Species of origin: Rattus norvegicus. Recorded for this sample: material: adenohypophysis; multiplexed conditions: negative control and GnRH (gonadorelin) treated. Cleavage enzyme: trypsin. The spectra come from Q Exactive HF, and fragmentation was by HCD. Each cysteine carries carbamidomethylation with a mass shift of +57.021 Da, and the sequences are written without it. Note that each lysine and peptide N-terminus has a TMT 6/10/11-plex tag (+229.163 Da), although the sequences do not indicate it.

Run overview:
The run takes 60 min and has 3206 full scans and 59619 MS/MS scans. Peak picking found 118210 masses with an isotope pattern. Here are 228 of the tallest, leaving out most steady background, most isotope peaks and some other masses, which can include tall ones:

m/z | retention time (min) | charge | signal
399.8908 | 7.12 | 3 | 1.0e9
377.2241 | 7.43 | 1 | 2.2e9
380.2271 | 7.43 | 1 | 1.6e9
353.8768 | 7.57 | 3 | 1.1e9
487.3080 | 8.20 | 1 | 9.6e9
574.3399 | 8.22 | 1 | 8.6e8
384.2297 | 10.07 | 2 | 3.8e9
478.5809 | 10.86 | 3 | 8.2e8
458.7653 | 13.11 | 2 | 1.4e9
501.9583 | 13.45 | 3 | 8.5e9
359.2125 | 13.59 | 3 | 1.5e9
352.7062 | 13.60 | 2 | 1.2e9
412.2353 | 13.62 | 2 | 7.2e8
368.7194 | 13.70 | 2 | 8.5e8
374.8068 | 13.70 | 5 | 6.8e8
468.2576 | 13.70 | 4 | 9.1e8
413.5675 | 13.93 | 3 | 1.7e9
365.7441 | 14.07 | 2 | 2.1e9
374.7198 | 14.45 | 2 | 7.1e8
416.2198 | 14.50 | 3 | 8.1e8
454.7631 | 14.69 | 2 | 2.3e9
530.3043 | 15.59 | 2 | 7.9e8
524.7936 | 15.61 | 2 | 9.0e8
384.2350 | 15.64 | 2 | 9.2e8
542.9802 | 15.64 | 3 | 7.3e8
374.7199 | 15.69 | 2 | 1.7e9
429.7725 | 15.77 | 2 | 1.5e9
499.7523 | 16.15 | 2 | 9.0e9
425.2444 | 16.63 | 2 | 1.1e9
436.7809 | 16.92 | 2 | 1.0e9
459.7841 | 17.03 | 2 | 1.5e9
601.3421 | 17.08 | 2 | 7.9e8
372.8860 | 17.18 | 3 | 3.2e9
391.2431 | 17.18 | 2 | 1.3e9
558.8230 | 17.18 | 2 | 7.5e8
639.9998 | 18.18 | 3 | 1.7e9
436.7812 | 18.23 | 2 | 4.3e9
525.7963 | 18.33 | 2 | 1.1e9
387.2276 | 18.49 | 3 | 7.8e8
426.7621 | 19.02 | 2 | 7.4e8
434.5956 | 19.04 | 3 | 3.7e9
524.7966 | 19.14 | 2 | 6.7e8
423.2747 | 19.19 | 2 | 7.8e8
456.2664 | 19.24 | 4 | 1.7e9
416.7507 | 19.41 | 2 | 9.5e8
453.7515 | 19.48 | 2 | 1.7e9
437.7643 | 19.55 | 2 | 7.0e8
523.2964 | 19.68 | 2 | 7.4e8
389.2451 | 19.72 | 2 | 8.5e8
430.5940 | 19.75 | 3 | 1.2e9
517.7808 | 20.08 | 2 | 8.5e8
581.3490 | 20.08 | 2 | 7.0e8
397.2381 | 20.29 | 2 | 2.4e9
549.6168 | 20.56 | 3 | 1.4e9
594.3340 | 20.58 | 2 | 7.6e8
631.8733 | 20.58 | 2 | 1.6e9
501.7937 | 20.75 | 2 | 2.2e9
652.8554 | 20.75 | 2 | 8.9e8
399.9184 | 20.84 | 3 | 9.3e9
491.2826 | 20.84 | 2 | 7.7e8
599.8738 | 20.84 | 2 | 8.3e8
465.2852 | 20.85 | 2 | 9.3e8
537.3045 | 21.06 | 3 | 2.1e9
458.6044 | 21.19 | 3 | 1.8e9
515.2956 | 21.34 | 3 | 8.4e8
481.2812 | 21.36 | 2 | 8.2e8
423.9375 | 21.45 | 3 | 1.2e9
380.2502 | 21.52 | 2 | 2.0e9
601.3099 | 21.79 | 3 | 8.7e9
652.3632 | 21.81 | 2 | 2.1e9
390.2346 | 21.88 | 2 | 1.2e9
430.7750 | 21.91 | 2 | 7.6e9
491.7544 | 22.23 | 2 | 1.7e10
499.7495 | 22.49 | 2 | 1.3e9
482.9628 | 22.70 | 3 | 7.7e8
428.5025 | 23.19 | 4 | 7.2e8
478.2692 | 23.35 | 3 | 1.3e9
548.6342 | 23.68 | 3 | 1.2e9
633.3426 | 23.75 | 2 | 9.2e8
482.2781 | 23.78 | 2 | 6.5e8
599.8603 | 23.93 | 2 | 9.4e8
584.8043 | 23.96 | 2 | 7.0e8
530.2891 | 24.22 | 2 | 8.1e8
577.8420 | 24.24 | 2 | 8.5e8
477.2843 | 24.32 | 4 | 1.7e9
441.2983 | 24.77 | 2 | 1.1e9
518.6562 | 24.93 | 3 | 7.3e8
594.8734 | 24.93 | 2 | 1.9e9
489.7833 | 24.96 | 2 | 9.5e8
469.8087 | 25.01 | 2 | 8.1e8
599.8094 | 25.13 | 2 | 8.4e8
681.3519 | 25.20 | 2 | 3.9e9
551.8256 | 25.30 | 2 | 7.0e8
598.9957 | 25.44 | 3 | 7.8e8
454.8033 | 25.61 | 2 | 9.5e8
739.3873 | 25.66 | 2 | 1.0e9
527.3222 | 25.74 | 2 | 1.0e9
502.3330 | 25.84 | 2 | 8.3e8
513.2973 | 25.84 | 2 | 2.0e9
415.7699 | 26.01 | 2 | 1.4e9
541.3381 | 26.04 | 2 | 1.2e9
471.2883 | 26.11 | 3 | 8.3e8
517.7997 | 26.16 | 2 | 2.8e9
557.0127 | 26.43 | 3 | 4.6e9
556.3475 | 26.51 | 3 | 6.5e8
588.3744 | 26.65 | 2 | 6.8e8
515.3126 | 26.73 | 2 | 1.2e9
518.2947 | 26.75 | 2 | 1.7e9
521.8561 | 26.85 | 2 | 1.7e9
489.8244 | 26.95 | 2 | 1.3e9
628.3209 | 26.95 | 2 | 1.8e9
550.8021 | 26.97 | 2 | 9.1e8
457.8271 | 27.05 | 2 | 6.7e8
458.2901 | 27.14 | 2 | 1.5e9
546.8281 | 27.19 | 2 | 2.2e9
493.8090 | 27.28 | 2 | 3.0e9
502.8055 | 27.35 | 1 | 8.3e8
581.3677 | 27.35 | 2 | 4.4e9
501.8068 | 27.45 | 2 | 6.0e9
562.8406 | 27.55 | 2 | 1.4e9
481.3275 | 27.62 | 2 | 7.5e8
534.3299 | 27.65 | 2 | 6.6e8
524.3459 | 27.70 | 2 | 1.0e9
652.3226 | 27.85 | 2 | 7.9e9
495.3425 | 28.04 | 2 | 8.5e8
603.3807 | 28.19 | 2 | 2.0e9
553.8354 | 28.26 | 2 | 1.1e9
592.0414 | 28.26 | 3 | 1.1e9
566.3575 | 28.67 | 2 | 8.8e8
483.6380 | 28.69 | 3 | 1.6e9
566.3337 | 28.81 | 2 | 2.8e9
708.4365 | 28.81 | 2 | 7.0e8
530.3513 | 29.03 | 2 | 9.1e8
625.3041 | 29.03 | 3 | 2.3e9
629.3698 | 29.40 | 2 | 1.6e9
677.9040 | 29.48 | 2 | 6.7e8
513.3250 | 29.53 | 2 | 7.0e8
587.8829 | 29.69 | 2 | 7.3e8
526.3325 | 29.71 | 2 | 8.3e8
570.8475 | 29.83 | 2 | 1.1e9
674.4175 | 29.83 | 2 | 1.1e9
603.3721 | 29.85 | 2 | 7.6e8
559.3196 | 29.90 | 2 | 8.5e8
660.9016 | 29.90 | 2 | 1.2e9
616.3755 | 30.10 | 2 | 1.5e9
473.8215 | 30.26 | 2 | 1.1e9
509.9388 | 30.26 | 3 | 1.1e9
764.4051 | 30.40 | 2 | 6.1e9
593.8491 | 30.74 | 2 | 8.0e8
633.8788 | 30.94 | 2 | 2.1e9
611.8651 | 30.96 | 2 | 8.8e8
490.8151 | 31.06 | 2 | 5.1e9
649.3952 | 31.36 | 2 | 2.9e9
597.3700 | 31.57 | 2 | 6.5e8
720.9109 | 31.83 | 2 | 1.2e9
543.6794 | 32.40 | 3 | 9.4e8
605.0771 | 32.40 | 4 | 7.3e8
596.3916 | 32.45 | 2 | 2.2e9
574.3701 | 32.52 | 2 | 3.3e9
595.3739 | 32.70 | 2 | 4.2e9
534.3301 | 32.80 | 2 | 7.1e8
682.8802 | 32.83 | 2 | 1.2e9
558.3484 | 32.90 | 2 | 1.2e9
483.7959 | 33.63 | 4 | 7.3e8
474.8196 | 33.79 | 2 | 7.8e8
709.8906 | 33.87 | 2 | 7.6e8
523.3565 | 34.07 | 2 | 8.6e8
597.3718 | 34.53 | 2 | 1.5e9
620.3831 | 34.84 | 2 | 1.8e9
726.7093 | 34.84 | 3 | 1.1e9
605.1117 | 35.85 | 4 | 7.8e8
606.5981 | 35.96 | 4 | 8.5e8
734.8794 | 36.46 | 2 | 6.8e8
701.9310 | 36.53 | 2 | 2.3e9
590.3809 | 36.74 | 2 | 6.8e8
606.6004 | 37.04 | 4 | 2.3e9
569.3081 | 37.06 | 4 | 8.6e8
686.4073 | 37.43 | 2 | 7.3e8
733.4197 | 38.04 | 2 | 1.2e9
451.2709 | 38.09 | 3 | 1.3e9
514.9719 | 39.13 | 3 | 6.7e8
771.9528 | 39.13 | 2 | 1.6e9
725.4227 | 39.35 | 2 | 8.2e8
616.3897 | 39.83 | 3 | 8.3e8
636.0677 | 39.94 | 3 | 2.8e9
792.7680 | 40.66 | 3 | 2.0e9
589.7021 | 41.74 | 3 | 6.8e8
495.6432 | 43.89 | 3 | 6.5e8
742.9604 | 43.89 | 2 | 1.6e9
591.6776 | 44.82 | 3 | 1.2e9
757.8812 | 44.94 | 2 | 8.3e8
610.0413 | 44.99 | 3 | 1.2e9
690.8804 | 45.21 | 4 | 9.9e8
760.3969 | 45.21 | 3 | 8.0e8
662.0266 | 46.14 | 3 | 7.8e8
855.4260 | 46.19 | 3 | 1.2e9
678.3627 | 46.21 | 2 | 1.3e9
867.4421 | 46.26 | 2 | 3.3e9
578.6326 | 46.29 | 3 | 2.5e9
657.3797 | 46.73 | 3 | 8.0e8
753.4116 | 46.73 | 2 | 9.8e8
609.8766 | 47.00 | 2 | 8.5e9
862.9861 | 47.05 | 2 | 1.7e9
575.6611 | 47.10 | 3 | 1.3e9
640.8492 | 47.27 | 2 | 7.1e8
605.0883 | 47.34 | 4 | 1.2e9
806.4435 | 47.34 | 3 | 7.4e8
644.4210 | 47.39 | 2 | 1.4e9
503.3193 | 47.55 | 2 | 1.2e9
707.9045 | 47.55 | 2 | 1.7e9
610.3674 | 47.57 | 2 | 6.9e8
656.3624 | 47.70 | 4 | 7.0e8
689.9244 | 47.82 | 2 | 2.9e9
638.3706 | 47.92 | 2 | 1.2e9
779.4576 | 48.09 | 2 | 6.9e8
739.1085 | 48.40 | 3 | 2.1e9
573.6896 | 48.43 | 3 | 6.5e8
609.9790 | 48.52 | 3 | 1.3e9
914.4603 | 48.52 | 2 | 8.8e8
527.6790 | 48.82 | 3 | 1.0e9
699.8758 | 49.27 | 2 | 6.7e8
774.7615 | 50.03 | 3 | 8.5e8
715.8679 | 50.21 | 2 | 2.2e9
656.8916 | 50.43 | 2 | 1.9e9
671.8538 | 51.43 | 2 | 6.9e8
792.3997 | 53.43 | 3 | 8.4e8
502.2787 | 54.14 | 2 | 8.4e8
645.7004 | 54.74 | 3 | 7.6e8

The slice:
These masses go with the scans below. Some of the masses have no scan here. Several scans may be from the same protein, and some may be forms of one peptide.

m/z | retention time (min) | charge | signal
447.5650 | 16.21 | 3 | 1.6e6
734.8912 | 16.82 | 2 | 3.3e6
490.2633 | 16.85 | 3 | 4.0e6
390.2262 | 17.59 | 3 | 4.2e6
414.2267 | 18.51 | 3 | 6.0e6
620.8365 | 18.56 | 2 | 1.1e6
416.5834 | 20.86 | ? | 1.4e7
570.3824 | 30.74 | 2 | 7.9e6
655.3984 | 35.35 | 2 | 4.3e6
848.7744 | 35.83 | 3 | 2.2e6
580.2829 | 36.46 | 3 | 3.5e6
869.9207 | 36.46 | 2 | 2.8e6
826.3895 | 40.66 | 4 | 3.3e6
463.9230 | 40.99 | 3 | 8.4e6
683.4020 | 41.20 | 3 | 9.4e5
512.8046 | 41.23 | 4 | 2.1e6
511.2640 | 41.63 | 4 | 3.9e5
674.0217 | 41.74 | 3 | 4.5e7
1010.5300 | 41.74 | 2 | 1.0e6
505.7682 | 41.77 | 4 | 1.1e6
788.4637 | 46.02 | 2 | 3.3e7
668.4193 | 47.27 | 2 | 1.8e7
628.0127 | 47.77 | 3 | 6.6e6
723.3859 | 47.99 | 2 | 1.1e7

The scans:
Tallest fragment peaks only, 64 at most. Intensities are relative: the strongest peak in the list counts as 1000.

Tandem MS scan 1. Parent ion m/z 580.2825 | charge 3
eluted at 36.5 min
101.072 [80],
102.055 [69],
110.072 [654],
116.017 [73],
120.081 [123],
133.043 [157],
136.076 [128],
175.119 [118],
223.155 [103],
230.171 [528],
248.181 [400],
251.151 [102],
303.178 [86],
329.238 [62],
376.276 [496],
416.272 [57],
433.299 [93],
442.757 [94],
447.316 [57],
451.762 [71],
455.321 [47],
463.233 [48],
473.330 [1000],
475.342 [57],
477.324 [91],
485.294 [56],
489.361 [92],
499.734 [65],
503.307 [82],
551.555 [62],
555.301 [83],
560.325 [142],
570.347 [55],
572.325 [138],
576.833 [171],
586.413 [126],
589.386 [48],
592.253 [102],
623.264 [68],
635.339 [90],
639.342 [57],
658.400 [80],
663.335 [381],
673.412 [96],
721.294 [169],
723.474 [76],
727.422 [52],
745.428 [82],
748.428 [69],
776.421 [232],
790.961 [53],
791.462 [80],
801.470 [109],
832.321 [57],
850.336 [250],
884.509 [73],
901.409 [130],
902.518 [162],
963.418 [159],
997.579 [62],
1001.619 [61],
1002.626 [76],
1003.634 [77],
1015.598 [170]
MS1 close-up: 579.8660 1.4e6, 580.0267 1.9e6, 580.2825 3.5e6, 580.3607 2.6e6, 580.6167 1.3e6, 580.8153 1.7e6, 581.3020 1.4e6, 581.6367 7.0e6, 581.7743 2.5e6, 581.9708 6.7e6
Proposed sequence: SVSCILEECEQR, very strong
Source protein: Poly [ADP-ribose] polymerase (Parp14, F1LZ05)
Marked peaks: 175.119 (y1+), 303.178 (y2+), 592.253 (y4+), 721.294 (y5+), 850.336 (y6+), 963.418 (y7+), 416.272 (b2+), 503.307 (b3+), 663.335 (b4+), 776.421 (b5+), 832.321 (y6-H2O+), 485.294 (b3-H2O+), 635.339 (a4+), 748.428 (a5+), 101.072 (immonium Q), 102.055 (immonium E), 133.043 (immonium C(cam)), 230.171 (whole tag)

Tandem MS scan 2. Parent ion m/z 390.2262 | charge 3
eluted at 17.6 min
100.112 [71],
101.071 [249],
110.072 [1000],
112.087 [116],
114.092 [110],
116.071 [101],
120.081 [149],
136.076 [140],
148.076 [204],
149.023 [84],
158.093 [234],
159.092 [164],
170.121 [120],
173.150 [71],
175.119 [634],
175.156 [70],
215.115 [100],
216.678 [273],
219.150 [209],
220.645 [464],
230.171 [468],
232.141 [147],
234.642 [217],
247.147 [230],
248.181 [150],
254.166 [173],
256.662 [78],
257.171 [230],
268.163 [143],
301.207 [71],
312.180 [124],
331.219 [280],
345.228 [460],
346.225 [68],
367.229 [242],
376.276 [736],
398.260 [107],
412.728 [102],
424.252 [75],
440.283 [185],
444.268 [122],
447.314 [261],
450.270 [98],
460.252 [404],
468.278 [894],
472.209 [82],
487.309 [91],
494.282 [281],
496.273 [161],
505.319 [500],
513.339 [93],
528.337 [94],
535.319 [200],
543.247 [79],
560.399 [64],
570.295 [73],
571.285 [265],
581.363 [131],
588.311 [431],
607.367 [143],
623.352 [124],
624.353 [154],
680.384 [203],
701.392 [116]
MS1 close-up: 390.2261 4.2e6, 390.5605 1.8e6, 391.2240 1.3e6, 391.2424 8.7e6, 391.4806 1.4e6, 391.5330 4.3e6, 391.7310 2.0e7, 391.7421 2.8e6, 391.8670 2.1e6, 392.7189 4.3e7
Proposed sequence: THLQDLGR, very strong
Source protein: SH3 domain-binding protein 1 (Sh3bp1, D3ZFJ3)
Marked peaks: 175.119 (y1+), 232.141 (y2+), 345.228 (y3+), 460.252 (y4+), 588.311 (y5+), 701.392 (y6+), 331.219 (b1+), 468.278 (b2+), 234.642 (b2++), 581.363 (b3+), 412.728 (b5++), 158.093 (y1-NH3+), 215.115 (y2-NH3+), 570.295 (y5-H2O+), 571.285 (y5-NH3+), 450.270 (b2-H2O+), 440.283 (a2+), 101.071 (immonium Q), 110.072 (immonium H), 112.087 (immonium R-NH3), 230.171 (whole tag)

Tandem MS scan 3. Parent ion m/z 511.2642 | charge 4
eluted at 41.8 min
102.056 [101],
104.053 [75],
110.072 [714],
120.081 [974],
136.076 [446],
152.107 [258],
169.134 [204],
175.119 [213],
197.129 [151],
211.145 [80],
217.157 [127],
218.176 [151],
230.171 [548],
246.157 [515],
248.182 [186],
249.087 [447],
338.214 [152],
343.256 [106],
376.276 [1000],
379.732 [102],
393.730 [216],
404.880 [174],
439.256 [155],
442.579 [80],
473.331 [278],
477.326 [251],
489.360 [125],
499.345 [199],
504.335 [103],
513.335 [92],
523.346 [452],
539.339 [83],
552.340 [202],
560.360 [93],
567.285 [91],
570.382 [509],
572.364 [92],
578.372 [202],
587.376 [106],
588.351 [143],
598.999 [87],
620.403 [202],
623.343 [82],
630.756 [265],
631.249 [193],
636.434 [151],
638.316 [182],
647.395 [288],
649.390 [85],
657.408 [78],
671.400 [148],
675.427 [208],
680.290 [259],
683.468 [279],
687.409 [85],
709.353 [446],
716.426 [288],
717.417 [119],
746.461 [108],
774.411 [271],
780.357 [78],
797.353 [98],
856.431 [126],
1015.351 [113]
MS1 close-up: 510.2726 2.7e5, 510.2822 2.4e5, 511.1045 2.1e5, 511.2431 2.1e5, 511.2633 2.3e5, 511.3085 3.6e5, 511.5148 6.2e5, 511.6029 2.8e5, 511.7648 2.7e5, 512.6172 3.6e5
Proposed sequence: LVGAIVYYDGQHNDAR with a sodium ion in place of a proton (+21.982 Da); the site is not settled, strong
Source protein: Glycerol-3-phosphate dehydrogenase, mitochondrial (Gpd2, P35571)
Marked peaks: 175.119 (y1+), 246.157 (y2+), 630.756 (y10++), 680.290 (y11++), 343.256 (b1+), 499.345 (b3+), 570.382 (b4+), 683.468 (b5+), 110.072 (immonium H), 136.076 (immonium Y), 230.171 (whole tag)

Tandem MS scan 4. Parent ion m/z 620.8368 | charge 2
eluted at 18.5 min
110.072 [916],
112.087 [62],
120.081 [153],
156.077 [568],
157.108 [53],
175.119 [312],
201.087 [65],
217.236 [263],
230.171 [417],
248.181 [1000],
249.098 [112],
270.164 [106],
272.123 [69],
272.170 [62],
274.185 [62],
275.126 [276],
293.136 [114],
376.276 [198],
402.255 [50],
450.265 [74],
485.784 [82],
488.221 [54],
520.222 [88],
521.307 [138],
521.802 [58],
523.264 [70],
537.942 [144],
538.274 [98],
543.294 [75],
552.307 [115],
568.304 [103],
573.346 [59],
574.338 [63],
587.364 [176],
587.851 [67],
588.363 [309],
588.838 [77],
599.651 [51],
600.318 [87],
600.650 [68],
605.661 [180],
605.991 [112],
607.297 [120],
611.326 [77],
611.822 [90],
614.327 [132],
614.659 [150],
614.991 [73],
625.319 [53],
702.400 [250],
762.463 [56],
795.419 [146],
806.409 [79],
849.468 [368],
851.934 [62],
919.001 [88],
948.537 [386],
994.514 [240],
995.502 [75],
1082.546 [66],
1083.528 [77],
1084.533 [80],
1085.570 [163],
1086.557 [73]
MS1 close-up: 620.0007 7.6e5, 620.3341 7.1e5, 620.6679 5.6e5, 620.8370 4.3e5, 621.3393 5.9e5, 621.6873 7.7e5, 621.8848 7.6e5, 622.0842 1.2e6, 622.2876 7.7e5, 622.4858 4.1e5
Proposed sequence: ATATQFVHH, very strong
Source protein: Ras GTPase-activating protein 1 (Rasa1, P50904)
Marked peaks: 156.077 (y1+), 293.136 (y2+), 402.255 (b2+), 574.338 (b4+), 702.400 (b5+), 849.468 (b6+), 948.537 (b7+), 275.126 (y2-H2O+), 110.072 (immonium H), 120.081 (immonium F), 230.171 (whole tag)

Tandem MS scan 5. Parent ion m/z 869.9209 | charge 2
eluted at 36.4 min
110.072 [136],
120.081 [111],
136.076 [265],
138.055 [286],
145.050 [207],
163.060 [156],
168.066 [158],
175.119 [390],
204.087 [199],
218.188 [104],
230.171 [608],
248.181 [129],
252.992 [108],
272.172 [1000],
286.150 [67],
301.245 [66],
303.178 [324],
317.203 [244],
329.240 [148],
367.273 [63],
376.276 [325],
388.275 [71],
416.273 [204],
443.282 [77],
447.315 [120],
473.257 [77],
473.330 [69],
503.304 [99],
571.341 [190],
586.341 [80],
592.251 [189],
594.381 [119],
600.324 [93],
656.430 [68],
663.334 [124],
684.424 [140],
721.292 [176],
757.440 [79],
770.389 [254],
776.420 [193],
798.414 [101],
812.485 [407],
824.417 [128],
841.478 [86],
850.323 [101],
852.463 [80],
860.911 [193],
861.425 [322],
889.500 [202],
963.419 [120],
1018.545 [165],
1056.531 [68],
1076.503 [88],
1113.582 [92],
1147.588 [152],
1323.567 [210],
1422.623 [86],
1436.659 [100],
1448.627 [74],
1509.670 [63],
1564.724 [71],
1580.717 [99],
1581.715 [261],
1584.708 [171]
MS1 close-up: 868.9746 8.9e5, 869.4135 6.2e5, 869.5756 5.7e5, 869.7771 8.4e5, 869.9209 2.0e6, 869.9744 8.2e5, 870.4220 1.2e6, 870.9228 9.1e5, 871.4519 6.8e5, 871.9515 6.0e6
The same neutral mass as scan 1, in a different charge state and at about the same time. The peaks in common include scan 1's b3+, b4+, b5+, y1+, y2+, y4+, y5+ and y7+.
Proposed sequence: SVSCILEECEQR, very strong
Source protein: Poly [ADP-ribose] polymerase (Parp14, F1LZ05)
Marked peaks: 175.119 (y1+), 303.178 (y2+), 592.251 (y4+), 721.292 (y5+), 963.419 (y7+), 1076.503 (y8+), 1323.567 (y10+), 1422.623 (y11+), 317.203 (b1+), 416.273 (b2+), 503.304 (b3+), 663.334 (b4+), 776.420 (b5+), 889.500 (b6+), 1018.545 (b7+), 1147.588 (b8+), 1436.659 (b10+), 1564.724 (b11+), 286.150 (y2-NH3+), 388.275 (a2+), 860.911 (precursor-H2O++), 230.171 (whole tag)

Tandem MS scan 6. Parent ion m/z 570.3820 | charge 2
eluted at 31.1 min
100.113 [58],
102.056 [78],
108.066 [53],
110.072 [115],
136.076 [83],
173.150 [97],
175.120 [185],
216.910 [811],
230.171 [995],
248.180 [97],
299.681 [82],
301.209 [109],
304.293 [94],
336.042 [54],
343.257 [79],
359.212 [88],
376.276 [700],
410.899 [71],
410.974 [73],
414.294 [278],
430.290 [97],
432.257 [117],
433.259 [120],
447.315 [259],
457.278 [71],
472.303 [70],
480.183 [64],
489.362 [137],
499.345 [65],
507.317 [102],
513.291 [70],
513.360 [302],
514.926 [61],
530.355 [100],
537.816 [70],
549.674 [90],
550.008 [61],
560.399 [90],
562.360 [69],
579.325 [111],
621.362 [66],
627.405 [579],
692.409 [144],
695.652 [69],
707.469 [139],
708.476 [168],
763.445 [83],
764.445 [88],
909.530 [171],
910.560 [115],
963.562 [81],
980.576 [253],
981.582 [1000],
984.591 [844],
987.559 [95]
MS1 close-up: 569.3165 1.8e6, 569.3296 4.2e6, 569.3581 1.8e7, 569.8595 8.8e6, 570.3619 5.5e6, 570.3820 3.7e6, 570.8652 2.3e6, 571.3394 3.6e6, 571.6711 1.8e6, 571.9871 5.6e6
Proposed sequence: ALVPPGK, moderate
Source protein: Poly [ADP-ribose] polymerase (Parp14, F1LZ05), if the peptide is right
Marked peaks: 376.276 (y1+), 530.355 (y3+), 627.405 (y4+), 301.209 (b1+), 414.294 (b2+), 513.360 (b3+), 707.469 (b5+), 230.171 (whole tag)

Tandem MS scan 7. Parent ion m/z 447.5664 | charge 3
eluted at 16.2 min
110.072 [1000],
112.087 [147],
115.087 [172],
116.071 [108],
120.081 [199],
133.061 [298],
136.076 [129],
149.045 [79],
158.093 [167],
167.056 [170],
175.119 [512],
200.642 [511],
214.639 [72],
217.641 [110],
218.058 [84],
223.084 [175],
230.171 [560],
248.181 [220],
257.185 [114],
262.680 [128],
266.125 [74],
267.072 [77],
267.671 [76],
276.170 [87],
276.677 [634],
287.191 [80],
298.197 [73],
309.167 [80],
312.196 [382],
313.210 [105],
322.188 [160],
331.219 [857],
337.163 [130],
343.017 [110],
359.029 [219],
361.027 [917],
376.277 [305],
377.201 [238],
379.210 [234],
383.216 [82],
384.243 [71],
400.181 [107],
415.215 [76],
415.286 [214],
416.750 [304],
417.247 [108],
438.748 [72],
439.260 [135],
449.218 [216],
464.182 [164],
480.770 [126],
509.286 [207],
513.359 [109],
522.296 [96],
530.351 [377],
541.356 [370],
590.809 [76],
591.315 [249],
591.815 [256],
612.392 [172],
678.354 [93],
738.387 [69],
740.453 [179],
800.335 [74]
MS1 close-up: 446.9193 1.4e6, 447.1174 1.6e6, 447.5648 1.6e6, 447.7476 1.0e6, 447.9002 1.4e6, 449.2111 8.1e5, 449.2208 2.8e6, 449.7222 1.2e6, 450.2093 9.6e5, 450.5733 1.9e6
Proposed sequence: TPIAAGHPSM(ox)N, strong or TPIAAGHP(ox)SMN, very weak
Source protein: Isocitrate dehydrogenase [NAD] subunit alpha, mitochondrial (Idh3a, Q99NA5)
Marked peaks for the first candidate: 133.061 (y1+), 464.182 (y4+), 800.335 (y8+), 331.219 (b1+), 541.356 (b3+), 612.392 (b4+), 740.453 (b6+), 439.260 (b7++), 400.181 (y4-CH4SO+), 522.296 (b9-H2O++), 513.359 (a3+), 266.125 (internal-AGH), 337.163 (internal-AAGH), 110.072 (immonium H), 230.171 (whole tag)

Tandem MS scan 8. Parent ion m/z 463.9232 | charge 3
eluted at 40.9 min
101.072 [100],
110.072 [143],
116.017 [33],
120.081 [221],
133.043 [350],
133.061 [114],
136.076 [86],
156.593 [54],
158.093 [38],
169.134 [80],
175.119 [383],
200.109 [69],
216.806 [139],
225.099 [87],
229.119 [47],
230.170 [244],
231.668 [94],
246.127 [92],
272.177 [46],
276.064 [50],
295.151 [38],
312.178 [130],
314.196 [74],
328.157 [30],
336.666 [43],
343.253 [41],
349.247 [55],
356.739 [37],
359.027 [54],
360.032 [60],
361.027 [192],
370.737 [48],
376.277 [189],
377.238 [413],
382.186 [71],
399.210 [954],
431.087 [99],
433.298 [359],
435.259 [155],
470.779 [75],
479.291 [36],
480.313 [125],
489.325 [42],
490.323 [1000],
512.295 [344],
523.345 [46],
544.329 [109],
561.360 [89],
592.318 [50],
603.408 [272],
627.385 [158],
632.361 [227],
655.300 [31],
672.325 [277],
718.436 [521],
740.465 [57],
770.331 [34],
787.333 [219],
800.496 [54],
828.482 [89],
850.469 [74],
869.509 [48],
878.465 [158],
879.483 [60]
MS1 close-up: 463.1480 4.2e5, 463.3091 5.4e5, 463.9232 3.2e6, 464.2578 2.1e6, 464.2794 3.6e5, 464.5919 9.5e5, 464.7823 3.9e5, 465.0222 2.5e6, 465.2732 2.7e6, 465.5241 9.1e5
Proposed sequence: FIIDCISHR, very strong
Source protein: Poly [ADP-ribose] polymerase (Parp14, F1LZ05)
Marked peaks: 175.119 (y1+), 312.178 (y2+), 156.593 (y2++), 399.210 (y3+), 200.109 (y3++), 512.295 (y4+), 672.325 (y5+), 336.666 (y5++), 377.238 (b1+), 490.323 (b2+), 603.408 (b3+), 718.436 (b4+), 878.465 (b5+), 158.093 (y1-NH3+), 295.151 (y2-NH3+), 382.186 (y3-NH3+), 655.300 (y5-NH3+), 328.157 (y5-NH3++), 770.331 (y6-NH3+), 349.247 (a1+), 850.469 (a5+), 225.099 (internal-SH), 229.119 (internal-ID), 276.064 (internal-DC), 110.072 (immonium H), 120.081 (immonium F), 133.043 (immonium C(cam)), 230.170 (whole tag)

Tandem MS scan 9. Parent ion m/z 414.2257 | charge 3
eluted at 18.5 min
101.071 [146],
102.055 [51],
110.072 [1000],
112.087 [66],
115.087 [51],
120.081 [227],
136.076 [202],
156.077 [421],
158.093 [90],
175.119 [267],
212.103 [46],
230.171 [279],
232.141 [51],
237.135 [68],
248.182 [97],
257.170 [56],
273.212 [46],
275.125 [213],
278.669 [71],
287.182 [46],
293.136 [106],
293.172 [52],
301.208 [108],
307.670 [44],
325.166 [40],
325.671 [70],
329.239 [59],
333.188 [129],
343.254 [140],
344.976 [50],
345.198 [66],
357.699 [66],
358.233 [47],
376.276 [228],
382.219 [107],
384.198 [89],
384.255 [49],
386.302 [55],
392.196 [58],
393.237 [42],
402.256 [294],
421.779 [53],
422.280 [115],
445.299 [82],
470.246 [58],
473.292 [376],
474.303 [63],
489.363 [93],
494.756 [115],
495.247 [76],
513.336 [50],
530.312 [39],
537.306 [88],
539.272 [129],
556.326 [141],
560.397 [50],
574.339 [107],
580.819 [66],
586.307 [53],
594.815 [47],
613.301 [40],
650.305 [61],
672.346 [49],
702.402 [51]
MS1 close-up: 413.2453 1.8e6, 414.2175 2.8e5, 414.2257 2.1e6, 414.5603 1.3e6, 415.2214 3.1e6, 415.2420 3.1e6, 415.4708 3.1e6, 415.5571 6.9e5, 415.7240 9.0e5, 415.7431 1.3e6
Same neutral mass as scan 4, in a different charge state and at about the same time. The peaks in common include that scan's b2+, b4+, b5+, y1+ and y2+.
Proposed sequence: ATATQFVHH, very strong
Source protein: Ras GTPase-activating protein 1 (Rasa1, P50904)
Marked peaks: 156.077 (y1+), 293.136 (y2+), 539.272 (y4+), 301.208 (b1+), 402.256 (b2+), 473.292 (b3+), 574.339 (b4+), 702.402 (b5+), 275.125 (y2-H2O+), 650.305 (y5-NH3+), 556.326 (b4-H2O+), 273.212 (a1+), 445.299 (a3+), 237.135 (internal-VH), 101.071 (immonium Q), 110.072 (immonium H), 120.081 (immonium F), 230.171 (whole tag)

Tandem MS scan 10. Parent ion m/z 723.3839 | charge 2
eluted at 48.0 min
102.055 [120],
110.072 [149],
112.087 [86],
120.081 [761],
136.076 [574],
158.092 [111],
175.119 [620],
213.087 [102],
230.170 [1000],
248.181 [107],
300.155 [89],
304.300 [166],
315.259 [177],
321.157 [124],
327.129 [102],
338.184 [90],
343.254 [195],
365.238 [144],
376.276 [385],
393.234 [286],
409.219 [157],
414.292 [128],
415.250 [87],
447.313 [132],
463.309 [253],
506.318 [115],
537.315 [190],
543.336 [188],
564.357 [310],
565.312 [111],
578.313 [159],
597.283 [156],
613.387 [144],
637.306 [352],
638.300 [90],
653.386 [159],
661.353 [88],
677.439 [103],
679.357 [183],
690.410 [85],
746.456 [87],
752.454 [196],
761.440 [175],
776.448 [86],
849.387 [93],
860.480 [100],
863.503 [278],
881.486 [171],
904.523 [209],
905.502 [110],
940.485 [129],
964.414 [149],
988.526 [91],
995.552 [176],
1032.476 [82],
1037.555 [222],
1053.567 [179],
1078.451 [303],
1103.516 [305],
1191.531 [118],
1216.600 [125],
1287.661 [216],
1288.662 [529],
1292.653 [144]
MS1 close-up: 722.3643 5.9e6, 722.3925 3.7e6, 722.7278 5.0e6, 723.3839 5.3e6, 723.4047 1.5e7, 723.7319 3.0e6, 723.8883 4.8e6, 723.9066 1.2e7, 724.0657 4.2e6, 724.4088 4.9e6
Proposed sequence: IAEFAFEYAR, very strong
Source protein: Isocitrate dehydrogenase [NAD] subunit alpha, mitochondrial (Idh3a, Q99NA5)
Marked peaks: 175.119 (y1+), 409.219 (y3+), 1032.476 (y8+), 1103.516 (y9+), 343.254 (b1+), 414.292 (b2+), 543.336 (b3+), 690.410 (b4+), 761.440 (b5+), 1037.555 (b7+), 158.092 (y1-NH3+), 315.259 (a1+), 102.055 (immonium E), 112.087 (immonium R-NH3), 120.081 (immonium F), 136.076 (immonium Y), 230.170 (whole tag)
Another precursor seems to contribute: YIFVENLYR, 2+, precursor 723.41. Ions: 338.184 (y2+), 506.318 (b2+), 565.312 (y4+), 653.386 (b3+), 752.454 (b4+), 940.485 (y7+), 1053.567 (y8+)

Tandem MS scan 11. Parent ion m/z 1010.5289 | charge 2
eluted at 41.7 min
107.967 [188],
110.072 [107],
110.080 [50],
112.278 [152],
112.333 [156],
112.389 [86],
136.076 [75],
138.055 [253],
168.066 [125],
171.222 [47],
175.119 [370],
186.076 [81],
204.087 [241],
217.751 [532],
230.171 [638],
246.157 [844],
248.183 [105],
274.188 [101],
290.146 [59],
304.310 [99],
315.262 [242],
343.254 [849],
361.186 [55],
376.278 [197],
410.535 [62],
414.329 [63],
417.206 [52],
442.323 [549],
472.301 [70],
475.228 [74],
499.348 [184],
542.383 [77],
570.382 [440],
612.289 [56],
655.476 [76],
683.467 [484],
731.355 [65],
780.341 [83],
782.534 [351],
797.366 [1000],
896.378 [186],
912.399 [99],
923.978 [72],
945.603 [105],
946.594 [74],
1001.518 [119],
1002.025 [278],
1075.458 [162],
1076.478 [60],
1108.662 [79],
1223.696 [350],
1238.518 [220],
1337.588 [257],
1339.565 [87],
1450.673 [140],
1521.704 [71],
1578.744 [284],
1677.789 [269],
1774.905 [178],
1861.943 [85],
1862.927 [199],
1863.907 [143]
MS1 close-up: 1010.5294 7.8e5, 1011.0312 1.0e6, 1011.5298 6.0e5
Compared with scan 3, the neutral mass is about 21.98 Da lighter. The peaks in common include that scan's b1+, b3+, b4+, b5+, y1+ and y2+.
Proposed sequence: LVGAIVYYDGQHNDAR, very strong
Source protein: Glycerol-3-phosphate dehydrogenase, mitochondrial (Gpd2, P35571)
Marked peaks: 175.119 (y1+), 246.157 (y2+), 361.186 (y3+), 475.228 (y4+), 612.289 (y5+), 797.366 (y7+), 912.399 (y8+), 1075.458 (y9+), 1238.518 (y10+), 1337.588 (y11+), 1450.673 (y12+), 1521.704 (y13+), 1578.744 (y14+), 1677.789 (y15+), 343.254 (b1+), 442.323 (b2+), 499.348 (b3+), 570.382 (b4+), 683.467 (b5+), 782.534 (b6+), 945.603 (b7+), 1108.662 (b8+), 1223.696 (b9+), 1774.905 (b14+), 780.341 (y7-NH3+), 315.262 (a1+), 414.329 (a2+), 542.383 (a4+), 655.476 (a5+), 1001.518 (precursor-H2O++), 1002.025 (precursor-NH3++), 110.072 (immonium H), 136.076 (immonium Y), 230.171 (whole tag)

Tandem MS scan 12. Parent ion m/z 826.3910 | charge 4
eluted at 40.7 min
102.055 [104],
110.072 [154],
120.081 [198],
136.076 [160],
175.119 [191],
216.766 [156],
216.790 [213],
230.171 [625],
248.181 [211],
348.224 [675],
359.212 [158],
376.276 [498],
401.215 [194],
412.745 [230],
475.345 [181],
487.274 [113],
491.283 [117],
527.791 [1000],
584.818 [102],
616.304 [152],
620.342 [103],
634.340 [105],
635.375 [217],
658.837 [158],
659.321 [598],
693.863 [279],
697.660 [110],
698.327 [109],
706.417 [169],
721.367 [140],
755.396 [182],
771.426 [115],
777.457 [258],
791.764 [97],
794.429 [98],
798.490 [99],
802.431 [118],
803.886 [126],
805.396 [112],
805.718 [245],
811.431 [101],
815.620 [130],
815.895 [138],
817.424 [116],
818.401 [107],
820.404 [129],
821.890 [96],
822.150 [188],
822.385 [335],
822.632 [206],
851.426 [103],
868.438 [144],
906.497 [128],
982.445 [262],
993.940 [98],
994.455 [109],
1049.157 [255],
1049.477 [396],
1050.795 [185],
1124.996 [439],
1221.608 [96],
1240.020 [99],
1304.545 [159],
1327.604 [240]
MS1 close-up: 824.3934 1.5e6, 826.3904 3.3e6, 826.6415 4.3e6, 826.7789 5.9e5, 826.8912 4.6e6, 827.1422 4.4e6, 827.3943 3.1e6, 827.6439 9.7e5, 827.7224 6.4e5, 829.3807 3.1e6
Proposed sequence: EQFSFTNEDECVRDFDTEEYRK, very strong
Source protein: Poly [ADP-ribose] polymerase (Parp14, F1LZ05)
Marked peaks: 376.276 (y1+), 348.224 (y3++), 412.745 (y4++), 527.791 (y6++), 658.837 (y8++), 616.304 (y12+++), 659.321 (y13+++), 697.660 (y14+++), 359.212 (b1+), 487.274 (b2+), 634.340 (b3+), 721.367 (b4+), 868.438 (b5+), 1327.604 (b9+), 993.940 (b14++), 1124.996 (b16++), 1240.020 (b18++), 1304.545 (b19++), 821.890 (precursor-H2O++++), 102.055 (immonium E), 120.081 (immonium F), 136.076 (immonium Y), 230.171 (whole tag)
Another precursor seems to contribute: YHAAVLTNSAEWEAACVK, 3+, precursor 826.77. Ions: 475.345 (y2+), 635.375 (y3+), 706.417 (y4+), 906.497 (y6+), 1221.608 (y8+)

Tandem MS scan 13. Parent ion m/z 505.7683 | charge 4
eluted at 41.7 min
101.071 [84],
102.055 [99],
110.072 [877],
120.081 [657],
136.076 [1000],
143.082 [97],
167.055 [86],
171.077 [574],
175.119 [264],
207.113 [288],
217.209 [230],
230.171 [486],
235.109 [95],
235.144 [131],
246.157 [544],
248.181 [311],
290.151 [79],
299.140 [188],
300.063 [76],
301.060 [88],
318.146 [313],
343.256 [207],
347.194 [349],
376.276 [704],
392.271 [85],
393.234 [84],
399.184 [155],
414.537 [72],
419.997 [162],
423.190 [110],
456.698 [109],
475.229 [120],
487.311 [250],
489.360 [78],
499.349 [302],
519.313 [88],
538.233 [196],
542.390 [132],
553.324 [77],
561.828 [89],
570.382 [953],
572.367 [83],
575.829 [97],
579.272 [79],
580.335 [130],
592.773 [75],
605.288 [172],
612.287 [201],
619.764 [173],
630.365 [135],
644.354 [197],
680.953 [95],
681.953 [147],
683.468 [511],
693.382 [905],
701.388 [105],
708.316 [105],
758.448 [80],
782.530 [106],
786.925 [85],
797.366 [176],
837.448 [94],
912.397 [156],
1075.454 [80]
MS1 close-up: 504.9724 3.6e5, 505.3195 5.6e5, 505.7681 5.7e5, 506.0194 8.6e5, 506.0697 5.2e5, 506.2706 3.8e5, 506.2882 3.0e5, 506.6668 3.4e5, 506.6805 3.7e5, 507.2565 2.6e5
Same neutral mass as scan 11, at another charge and at about the same time. Shared peaks include that scan's b6+, y1+, y2+, y4+, y5+, y7+, y8+ and y9+.
Proposed sequence: LVGAIVYYDGQHNDAR, very strong
Source protein: Glycerol-3-phosphate dehydrogenase, mitochondrial (Gpd2, P35571)
Marked peaks: 175.119 (y1+), 246.157 (y2+), 475.229 (y4+), 612.287 (y5+), 797.366 (y7+), 399.184 (y7++), 912.397 (y8+), 456.698 (y8++), 1075.454 (y9+), 538.233 (y9++), 619.764 (y10++), 343.256 (b1+), 499.349 (b3+), 570.382 (b4+), 683.468 (b5+), 782.530 (b6+), 542.390 (a4+), 101.071 (immonium Q), 110.072 (immonium H), 136.076 (immonium Y), 230.171 (whole tag)

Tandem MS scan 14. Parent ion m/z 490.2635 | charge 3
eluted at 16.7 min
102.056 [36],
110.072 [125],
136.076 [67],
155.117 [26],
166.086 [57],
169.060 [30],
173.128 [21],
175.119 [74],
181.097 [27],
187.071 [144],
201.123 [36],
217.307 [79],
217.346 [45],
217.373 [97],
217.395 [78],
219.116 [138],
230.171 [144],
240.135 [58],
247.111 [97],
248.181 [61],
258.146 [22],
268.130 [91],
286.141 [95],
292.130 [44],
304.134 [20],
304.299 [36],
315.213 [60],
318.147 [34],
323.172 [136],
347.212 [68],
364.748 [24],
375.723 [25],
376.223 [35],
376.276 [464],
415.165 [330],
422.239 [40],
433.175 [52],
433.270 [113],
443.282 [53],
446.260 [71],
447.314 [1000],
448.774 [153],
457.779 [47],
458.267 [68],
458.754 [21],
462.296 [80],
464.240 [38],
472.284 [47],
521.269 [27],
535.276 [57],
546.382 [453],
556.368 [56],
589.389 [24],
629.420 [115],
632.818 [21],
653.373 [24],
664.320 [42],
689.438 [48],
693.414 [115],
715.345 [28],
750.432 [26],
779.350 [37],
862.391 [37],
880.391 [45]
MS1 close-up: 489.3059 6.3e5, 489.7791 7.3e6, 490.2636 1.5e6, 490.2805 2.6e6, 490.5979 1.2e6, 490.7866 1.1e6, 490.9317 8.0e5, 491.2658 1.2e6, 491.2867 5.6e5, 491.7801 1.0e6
Proposed sequence: SM(ox)AEDTVNK, strong
Source protein: Glycerol-3-phosphate dehydrogenase, mitochondrial (Gpd2, P35571)
Marked peaks: 376.276 (y1+), 589.389 (y3+), 464.240 (b2+), 535.276 (b3+), 664.320 (b4+), 779.350 (b5+), 880.391 (b6+), 458.754 (y6-H2O++), 715.345 (b5-CH4SO+), 862.391 (b6-H2O+), 102.056 (immonium E), 230.171 (whole tag)

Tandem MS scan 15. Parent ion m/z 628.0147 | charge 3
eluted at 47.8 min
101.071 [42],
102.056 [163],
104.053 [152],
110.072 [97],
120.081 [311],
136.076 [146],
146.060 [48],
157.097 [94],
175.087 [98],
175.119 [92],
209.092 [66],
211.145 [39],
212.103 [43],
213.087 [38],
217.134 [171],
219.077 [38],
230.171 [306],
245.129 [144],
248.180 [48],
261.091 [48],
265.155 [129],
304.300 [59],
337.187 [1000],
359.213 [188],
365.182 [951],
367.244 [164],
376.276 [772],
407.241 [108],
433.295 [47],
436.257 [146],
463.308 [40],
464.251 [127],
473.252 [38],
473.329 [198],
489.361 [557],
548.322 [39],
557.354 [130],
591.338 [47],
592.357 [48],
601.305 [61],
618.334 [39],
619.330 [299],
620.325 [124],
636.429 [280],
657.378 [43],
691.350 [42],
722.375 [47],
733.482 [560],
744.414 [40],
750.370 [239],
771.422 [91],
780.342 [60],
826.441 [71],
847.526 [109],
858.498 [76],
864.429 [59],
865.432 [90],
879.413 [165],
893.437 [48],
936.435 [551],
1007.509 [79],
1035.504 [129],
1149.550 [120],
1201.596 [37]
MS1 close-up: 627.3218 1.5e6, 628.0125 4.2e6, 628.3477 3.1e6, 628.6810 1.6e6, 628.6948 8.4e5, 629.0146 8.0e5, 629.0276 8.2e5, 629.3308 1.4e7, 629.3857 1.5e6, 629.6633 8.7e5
Proposed sequence: EPYMEGVNPFIK, very strong
Source protein: Ras GTPase-activating protein 1 (Rasa1, P50904)
Marked peaks: 376.276 (y1+), 489.361 (y2+), 636.429 (y3+), 733.482 (y4+), 367.244 (y4++), 847.526 (y5+), 359.213 (b1+), 619.330 (b3+), 750.370 (b4+), 879.413 (b5+), 936.435 (b6+), 1035.504 (b7+), 1149.550 (b8+), 591.338 (a3+), 722.375 (a4+), 1007.509 (a7+), 157.097 (internal-GV), 212.103 (internal-NP), 217.134 (internal-PF-CO), 245.129 (internal-PF), 261.091 (internal-ME), 102.056 (immonium E), 104.053 (immonium M), 120.081 (immonium F), 136.076 (immonium Y), 230.171 (whole tag)

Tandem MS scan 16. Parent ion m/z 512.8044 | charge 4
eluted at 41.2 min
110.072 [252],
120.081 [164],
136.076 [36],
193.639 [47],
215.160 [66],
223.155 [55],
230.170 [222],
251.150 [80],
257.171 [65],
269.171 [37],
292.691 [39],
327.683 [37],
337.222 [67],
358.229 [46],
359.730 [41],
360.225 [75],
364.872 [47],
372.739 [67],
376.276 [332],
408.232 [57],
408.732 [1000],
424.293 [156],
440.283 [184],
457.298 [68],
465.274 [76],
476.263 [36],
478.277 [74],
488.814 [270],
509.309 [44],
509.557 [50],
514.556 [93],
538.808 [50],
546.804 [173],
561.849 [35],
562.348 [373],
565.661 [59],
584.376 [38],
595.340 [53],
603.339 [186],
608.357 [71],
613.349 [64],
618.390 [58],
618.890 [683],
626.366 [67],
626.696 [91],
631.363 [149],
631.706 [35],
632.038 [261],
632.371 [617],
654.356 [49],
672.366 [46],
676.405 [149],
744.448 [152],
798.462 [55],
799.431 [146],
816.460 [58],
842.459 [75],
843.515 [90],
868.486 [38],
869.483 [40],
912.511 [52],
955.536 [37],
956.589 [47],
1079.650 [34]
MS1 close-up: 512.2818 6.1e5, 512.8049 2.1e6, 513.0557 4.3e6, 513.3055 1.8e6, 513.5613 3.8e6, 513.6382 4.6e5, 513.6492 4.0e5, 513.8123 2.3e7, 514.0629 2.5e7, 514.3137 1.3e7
Proposed sequence: QVSSLVLHIEEAHK, very strong
Source protein: Ras GTPase-activating protein 1 (Rasa1, P50904)
Marked peaks: 376.276 (y1+), 257.171 (y2++), 584.376 (y3+), 292.691 (y3++), 842.459 (y5+), 955.536 (y6+), 478.277 (y6++), 546.804 (y7++), 364.872 (y7+++), 603.339 (y8++), 358.229 (b1+), 457.298 (b2+), 631.363 (b4+), 744.448 (b5+), 843.515 (b6+), 956.589 (b7+), 613.349 (b4-H2O+), 110.072 (immonium H), 230.170 (whole tag)

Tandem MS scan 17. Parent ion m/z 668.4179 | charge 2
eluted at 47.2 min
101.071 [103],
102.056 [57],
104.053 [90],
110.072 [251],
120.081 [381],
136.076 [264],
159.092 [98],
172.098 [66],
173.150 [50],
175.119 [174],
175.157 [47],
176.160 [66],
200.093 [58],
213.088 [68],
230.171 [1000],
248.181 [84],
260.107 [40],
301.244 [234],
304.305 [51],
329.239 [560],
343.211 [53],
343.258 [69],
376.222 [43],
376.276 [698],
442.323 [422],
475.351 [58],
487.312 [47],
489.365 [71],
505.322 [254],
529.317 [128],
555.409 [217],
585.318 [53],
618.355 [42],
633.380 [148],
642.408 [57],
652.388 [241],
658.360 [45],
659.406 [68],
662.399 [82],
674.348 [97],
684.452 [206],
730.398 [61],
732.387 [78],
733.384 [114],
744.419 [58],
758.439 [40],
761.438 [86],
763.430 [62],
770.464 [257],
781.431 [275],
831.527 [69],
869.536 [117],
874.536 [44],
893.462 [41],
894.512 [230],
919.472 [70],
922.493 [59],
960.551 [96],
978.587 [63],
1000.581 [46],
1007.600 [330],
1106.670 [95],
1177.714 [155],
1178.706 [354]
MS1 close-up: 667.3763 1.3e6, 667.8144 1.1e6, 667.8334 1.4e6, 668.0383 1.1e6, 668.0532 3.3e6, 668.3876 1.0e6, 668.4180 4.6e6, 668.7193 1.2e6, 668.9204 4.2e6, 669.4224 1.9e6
Proposed sequence: VLIEFEK, strong
Source protein: Poly [ADP-ribose] polymerase (Parp14, F1LZ05)
Marked peaks: 376.276 (y1+), 505.322 (y2+), 652.388 (y3+), 781.431 (y4+), 894.512 (y5+), 1007.600 (y6+), 329.239 (b1+), 442.323 (b2+), 555.409 (b3+), 684.452 (b4+), 831.527 (b5+), 960.551 (b6+), 487.312 (y2-H2O+), 763.430 (y4-H2O+), 301.244 (a1+), 659.406 (precursor-H2O++), 102.056 (immonium E), 120.081 (immonium F), 230.171 (whole tag)

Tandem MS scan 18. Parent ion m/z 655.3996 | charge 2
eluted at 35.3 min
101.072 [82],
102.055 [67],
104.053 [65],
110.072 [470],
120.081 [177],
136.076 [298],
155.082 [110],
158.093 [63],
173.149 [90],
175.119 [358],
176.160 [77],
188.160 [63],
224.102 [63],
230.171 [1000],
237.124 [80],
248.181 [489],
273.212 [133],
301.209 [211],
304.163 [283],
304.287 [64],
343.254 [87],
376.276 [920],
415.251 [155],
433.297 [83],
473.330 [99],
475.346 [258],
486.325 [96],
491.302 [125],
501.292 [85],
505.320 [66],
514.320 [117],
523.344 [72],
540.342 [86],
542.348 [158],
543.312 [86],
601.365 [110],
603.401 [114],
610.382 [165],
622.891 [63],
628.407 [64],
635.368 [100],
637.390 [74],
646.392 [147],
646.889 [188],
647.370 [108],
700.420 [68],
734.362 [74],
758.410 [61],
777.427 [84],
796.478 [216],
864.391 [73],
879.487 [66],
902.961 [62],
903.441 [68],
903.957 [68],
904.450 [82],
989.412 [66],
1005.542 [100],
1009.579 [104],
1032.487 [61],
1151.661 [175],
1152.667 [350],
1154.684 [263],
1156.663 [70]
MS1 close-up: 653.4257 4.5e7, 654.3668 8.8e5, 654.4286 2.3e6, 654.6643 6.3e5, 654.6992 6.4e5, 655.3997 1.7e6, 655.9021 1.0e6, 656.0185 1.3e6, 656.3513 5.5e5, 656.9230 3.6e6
Proposed sequence: ANVSVSFK, very strong
Source protein: Poly [ADP-ribose] polymerase (Parp14, F1LZ05)
Marked peaks: 376.276 (y1+), 523.344 (y2+), 610.382 (y3+), 796.478 (y5+), 301.209 (b1+), 415.251 (b2+), 514.320 (b3+), 700.420 (b5+), 273.212 (a1+), 486.325 (a3+), 646.392 (precursor-H2O++), 646.889 (precursor-NH3++), 120.081 (immonium F), 230.171 (whole tag)

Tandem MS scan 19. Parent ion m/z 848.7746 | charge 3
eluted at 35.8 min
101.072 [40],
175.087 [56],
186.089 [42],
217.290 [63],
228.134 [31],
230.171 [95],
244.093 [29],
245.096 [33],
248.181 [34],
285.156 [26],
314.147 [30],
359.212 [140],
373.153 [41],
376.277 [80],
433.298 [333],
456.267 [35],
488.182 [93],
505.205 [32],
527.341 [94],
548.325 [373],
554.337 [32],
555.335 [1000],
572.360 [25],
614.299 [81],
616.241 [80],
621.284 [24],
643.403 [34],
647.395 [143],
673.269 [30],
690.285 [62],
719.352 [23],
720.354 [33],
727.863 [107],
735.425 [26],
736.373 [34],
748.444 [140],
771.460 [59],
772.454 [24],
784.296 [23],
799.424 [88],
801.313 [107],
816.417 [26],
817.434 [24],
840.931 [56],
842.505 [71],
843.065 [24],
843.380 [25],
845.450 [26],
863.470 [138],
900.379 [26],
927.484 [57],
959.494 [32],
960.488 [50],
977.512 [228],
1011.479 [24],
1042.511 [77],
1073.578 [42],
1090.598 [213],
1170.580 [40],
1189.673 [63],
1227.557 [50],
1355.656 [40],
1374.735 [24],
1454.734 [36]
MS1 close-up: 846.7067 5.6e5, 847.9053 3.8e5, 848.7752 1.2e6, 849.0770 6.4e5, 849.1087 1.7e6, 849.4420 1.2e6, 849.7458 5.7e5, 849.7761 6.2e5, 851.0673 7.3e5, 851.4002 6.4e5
Proposed sequence: EPVPM(ox)QDQGQVLNDTVDGK, very strong
Source protein: Ras GTPase-activating protein 1 (Rasa1, P50904)
Marked peaks: 376.277 (y1+), 433.298 (y2+), 548.325 (y3+), 647.395 (y4+), 748.444 (y5+), 863.470 (y6+), 977.512 (y7+), 1090.598 (y8+), 1189.673 (y9+), 1374.735 (y11+), 359.212 (b1+), 456.267 (b2+), 555.335 (b3+), 799.424 (b5+), 927.484 (b6+), 1042.511 (b7+), 1170.580 (b8+), 1355.656 (b10+), 960.488 (y7-NH3+), 1073.578 (y8-NH3+), 735.425 (b5-CH4SO+), 527.341 (a3+), 186.089 (internal-QG), 228.134 (internal-QV), 244.093 (internal-QD), 245.096 (internal-PM(ox)), 285.156 (internal-GQV), 314.147 (internal-QGQ), 373.153 (internal-PM(ox)Q), 488.182 (internal-PM(ox)QD), 616.241 (internal-PM(ox)QDQ), 101.072 (immonium Q), 230.171 (whole tag)

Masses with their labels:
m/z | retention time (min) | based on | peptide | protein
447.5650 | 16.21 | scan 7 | TPIAAGHPSM(ox)N (site uncertain) | Idh3a
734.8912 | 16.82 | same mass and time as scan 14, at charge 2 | SM(ox)AEDTVNK | Gpd2
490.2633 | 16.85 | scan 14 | SM(ox)AEDTVNK | Gpd2
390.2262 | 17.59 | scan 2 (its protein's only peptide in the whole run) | THLQDLGR | Sh3bp1 (rests on one peptide)
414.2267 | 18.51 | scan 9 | ATATQFVHH | Rasa1
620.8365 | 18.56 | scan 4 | ATATQFVHH | Rasa1
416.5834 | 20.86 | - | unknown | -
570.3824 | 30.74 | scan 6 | ALVPPGK (uncertain) | Parp14, if the peptide is right
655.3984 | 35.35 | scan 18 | ANVSVSFK | Parp14
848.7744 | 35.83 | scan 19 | EPVPM(ox)QDQGQVLNDTVDGK | Rasa1
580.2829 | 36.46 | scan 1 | SVSCILEECEQR | Parp14
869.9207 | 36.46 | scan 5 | SVSCILEECEQR | Parp14
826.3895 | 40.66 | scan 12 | EQFSFTNEDECVRDFDTEEYRK | Parp14
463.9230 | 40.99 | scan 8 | FIIDCISHR | Parp14
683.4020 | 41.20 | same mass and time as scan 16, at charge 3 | QVSSLVLHIEEAHK | Rasa1
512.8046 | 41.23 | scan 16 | QVSSLVLHIEEAHK | Rasa1
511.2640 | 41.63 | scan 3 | LVGAIVYYDGQHNDAR with a sodium ion in place of a proton (+21.982 Da); the site is not settled | Gpd2
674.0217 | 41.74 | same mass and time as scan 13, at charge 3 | LVGAIVYYDGQHNDAR | Gpd2
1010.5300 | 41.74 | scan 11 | LVGAIVYYDGQHNDAR | Gpd2
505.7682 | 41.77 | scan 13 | LVGAIVYYDGQHNDAR | Gpd2
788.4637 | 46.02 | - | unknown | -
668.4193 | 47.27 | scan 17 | VLIEFEK | Parp14
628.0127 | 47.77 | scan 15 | EPYMEGVNPFIK | Rasa1
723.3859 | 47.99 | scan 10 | IAEFAFEYAR | Idh3a

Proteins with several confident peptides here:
- Scans 1, 5, 8, 12, 17 and 18: 5 peptides of Poly [ADP-ribose] polymerase (Parp14, F1LZ05). These scans cover residues 200-208, 417-423, 692-699, 1296-1307 and 1439-1460 of its 1787 residues. Scan 6 may belong here too.
- Scans 3, 11, 13 and 14: 2 peptides of Glycerol-3-phosphate dehydrogenase, mitochondrial (Gpd2, P35571). These scans cover residues 212-227 and 442-450 of its 727 residues.
- Scans 4, 9, 15, 16 and 19: 4 peptides of Ras GTPase-activating protein 1 (Rasa1, P50904). These scans cover residues 430-448, 583-596, 795-803 and 941-952 of its 1038 residues.
- Scans 7 and 10: 2 peptides of Isocitrate dehydrogenase [NAD] subunit alpha, mitochondrial (Idh3a, Q99NA5). These scans cover residues 101-111 and 179-188 of its 366 residues.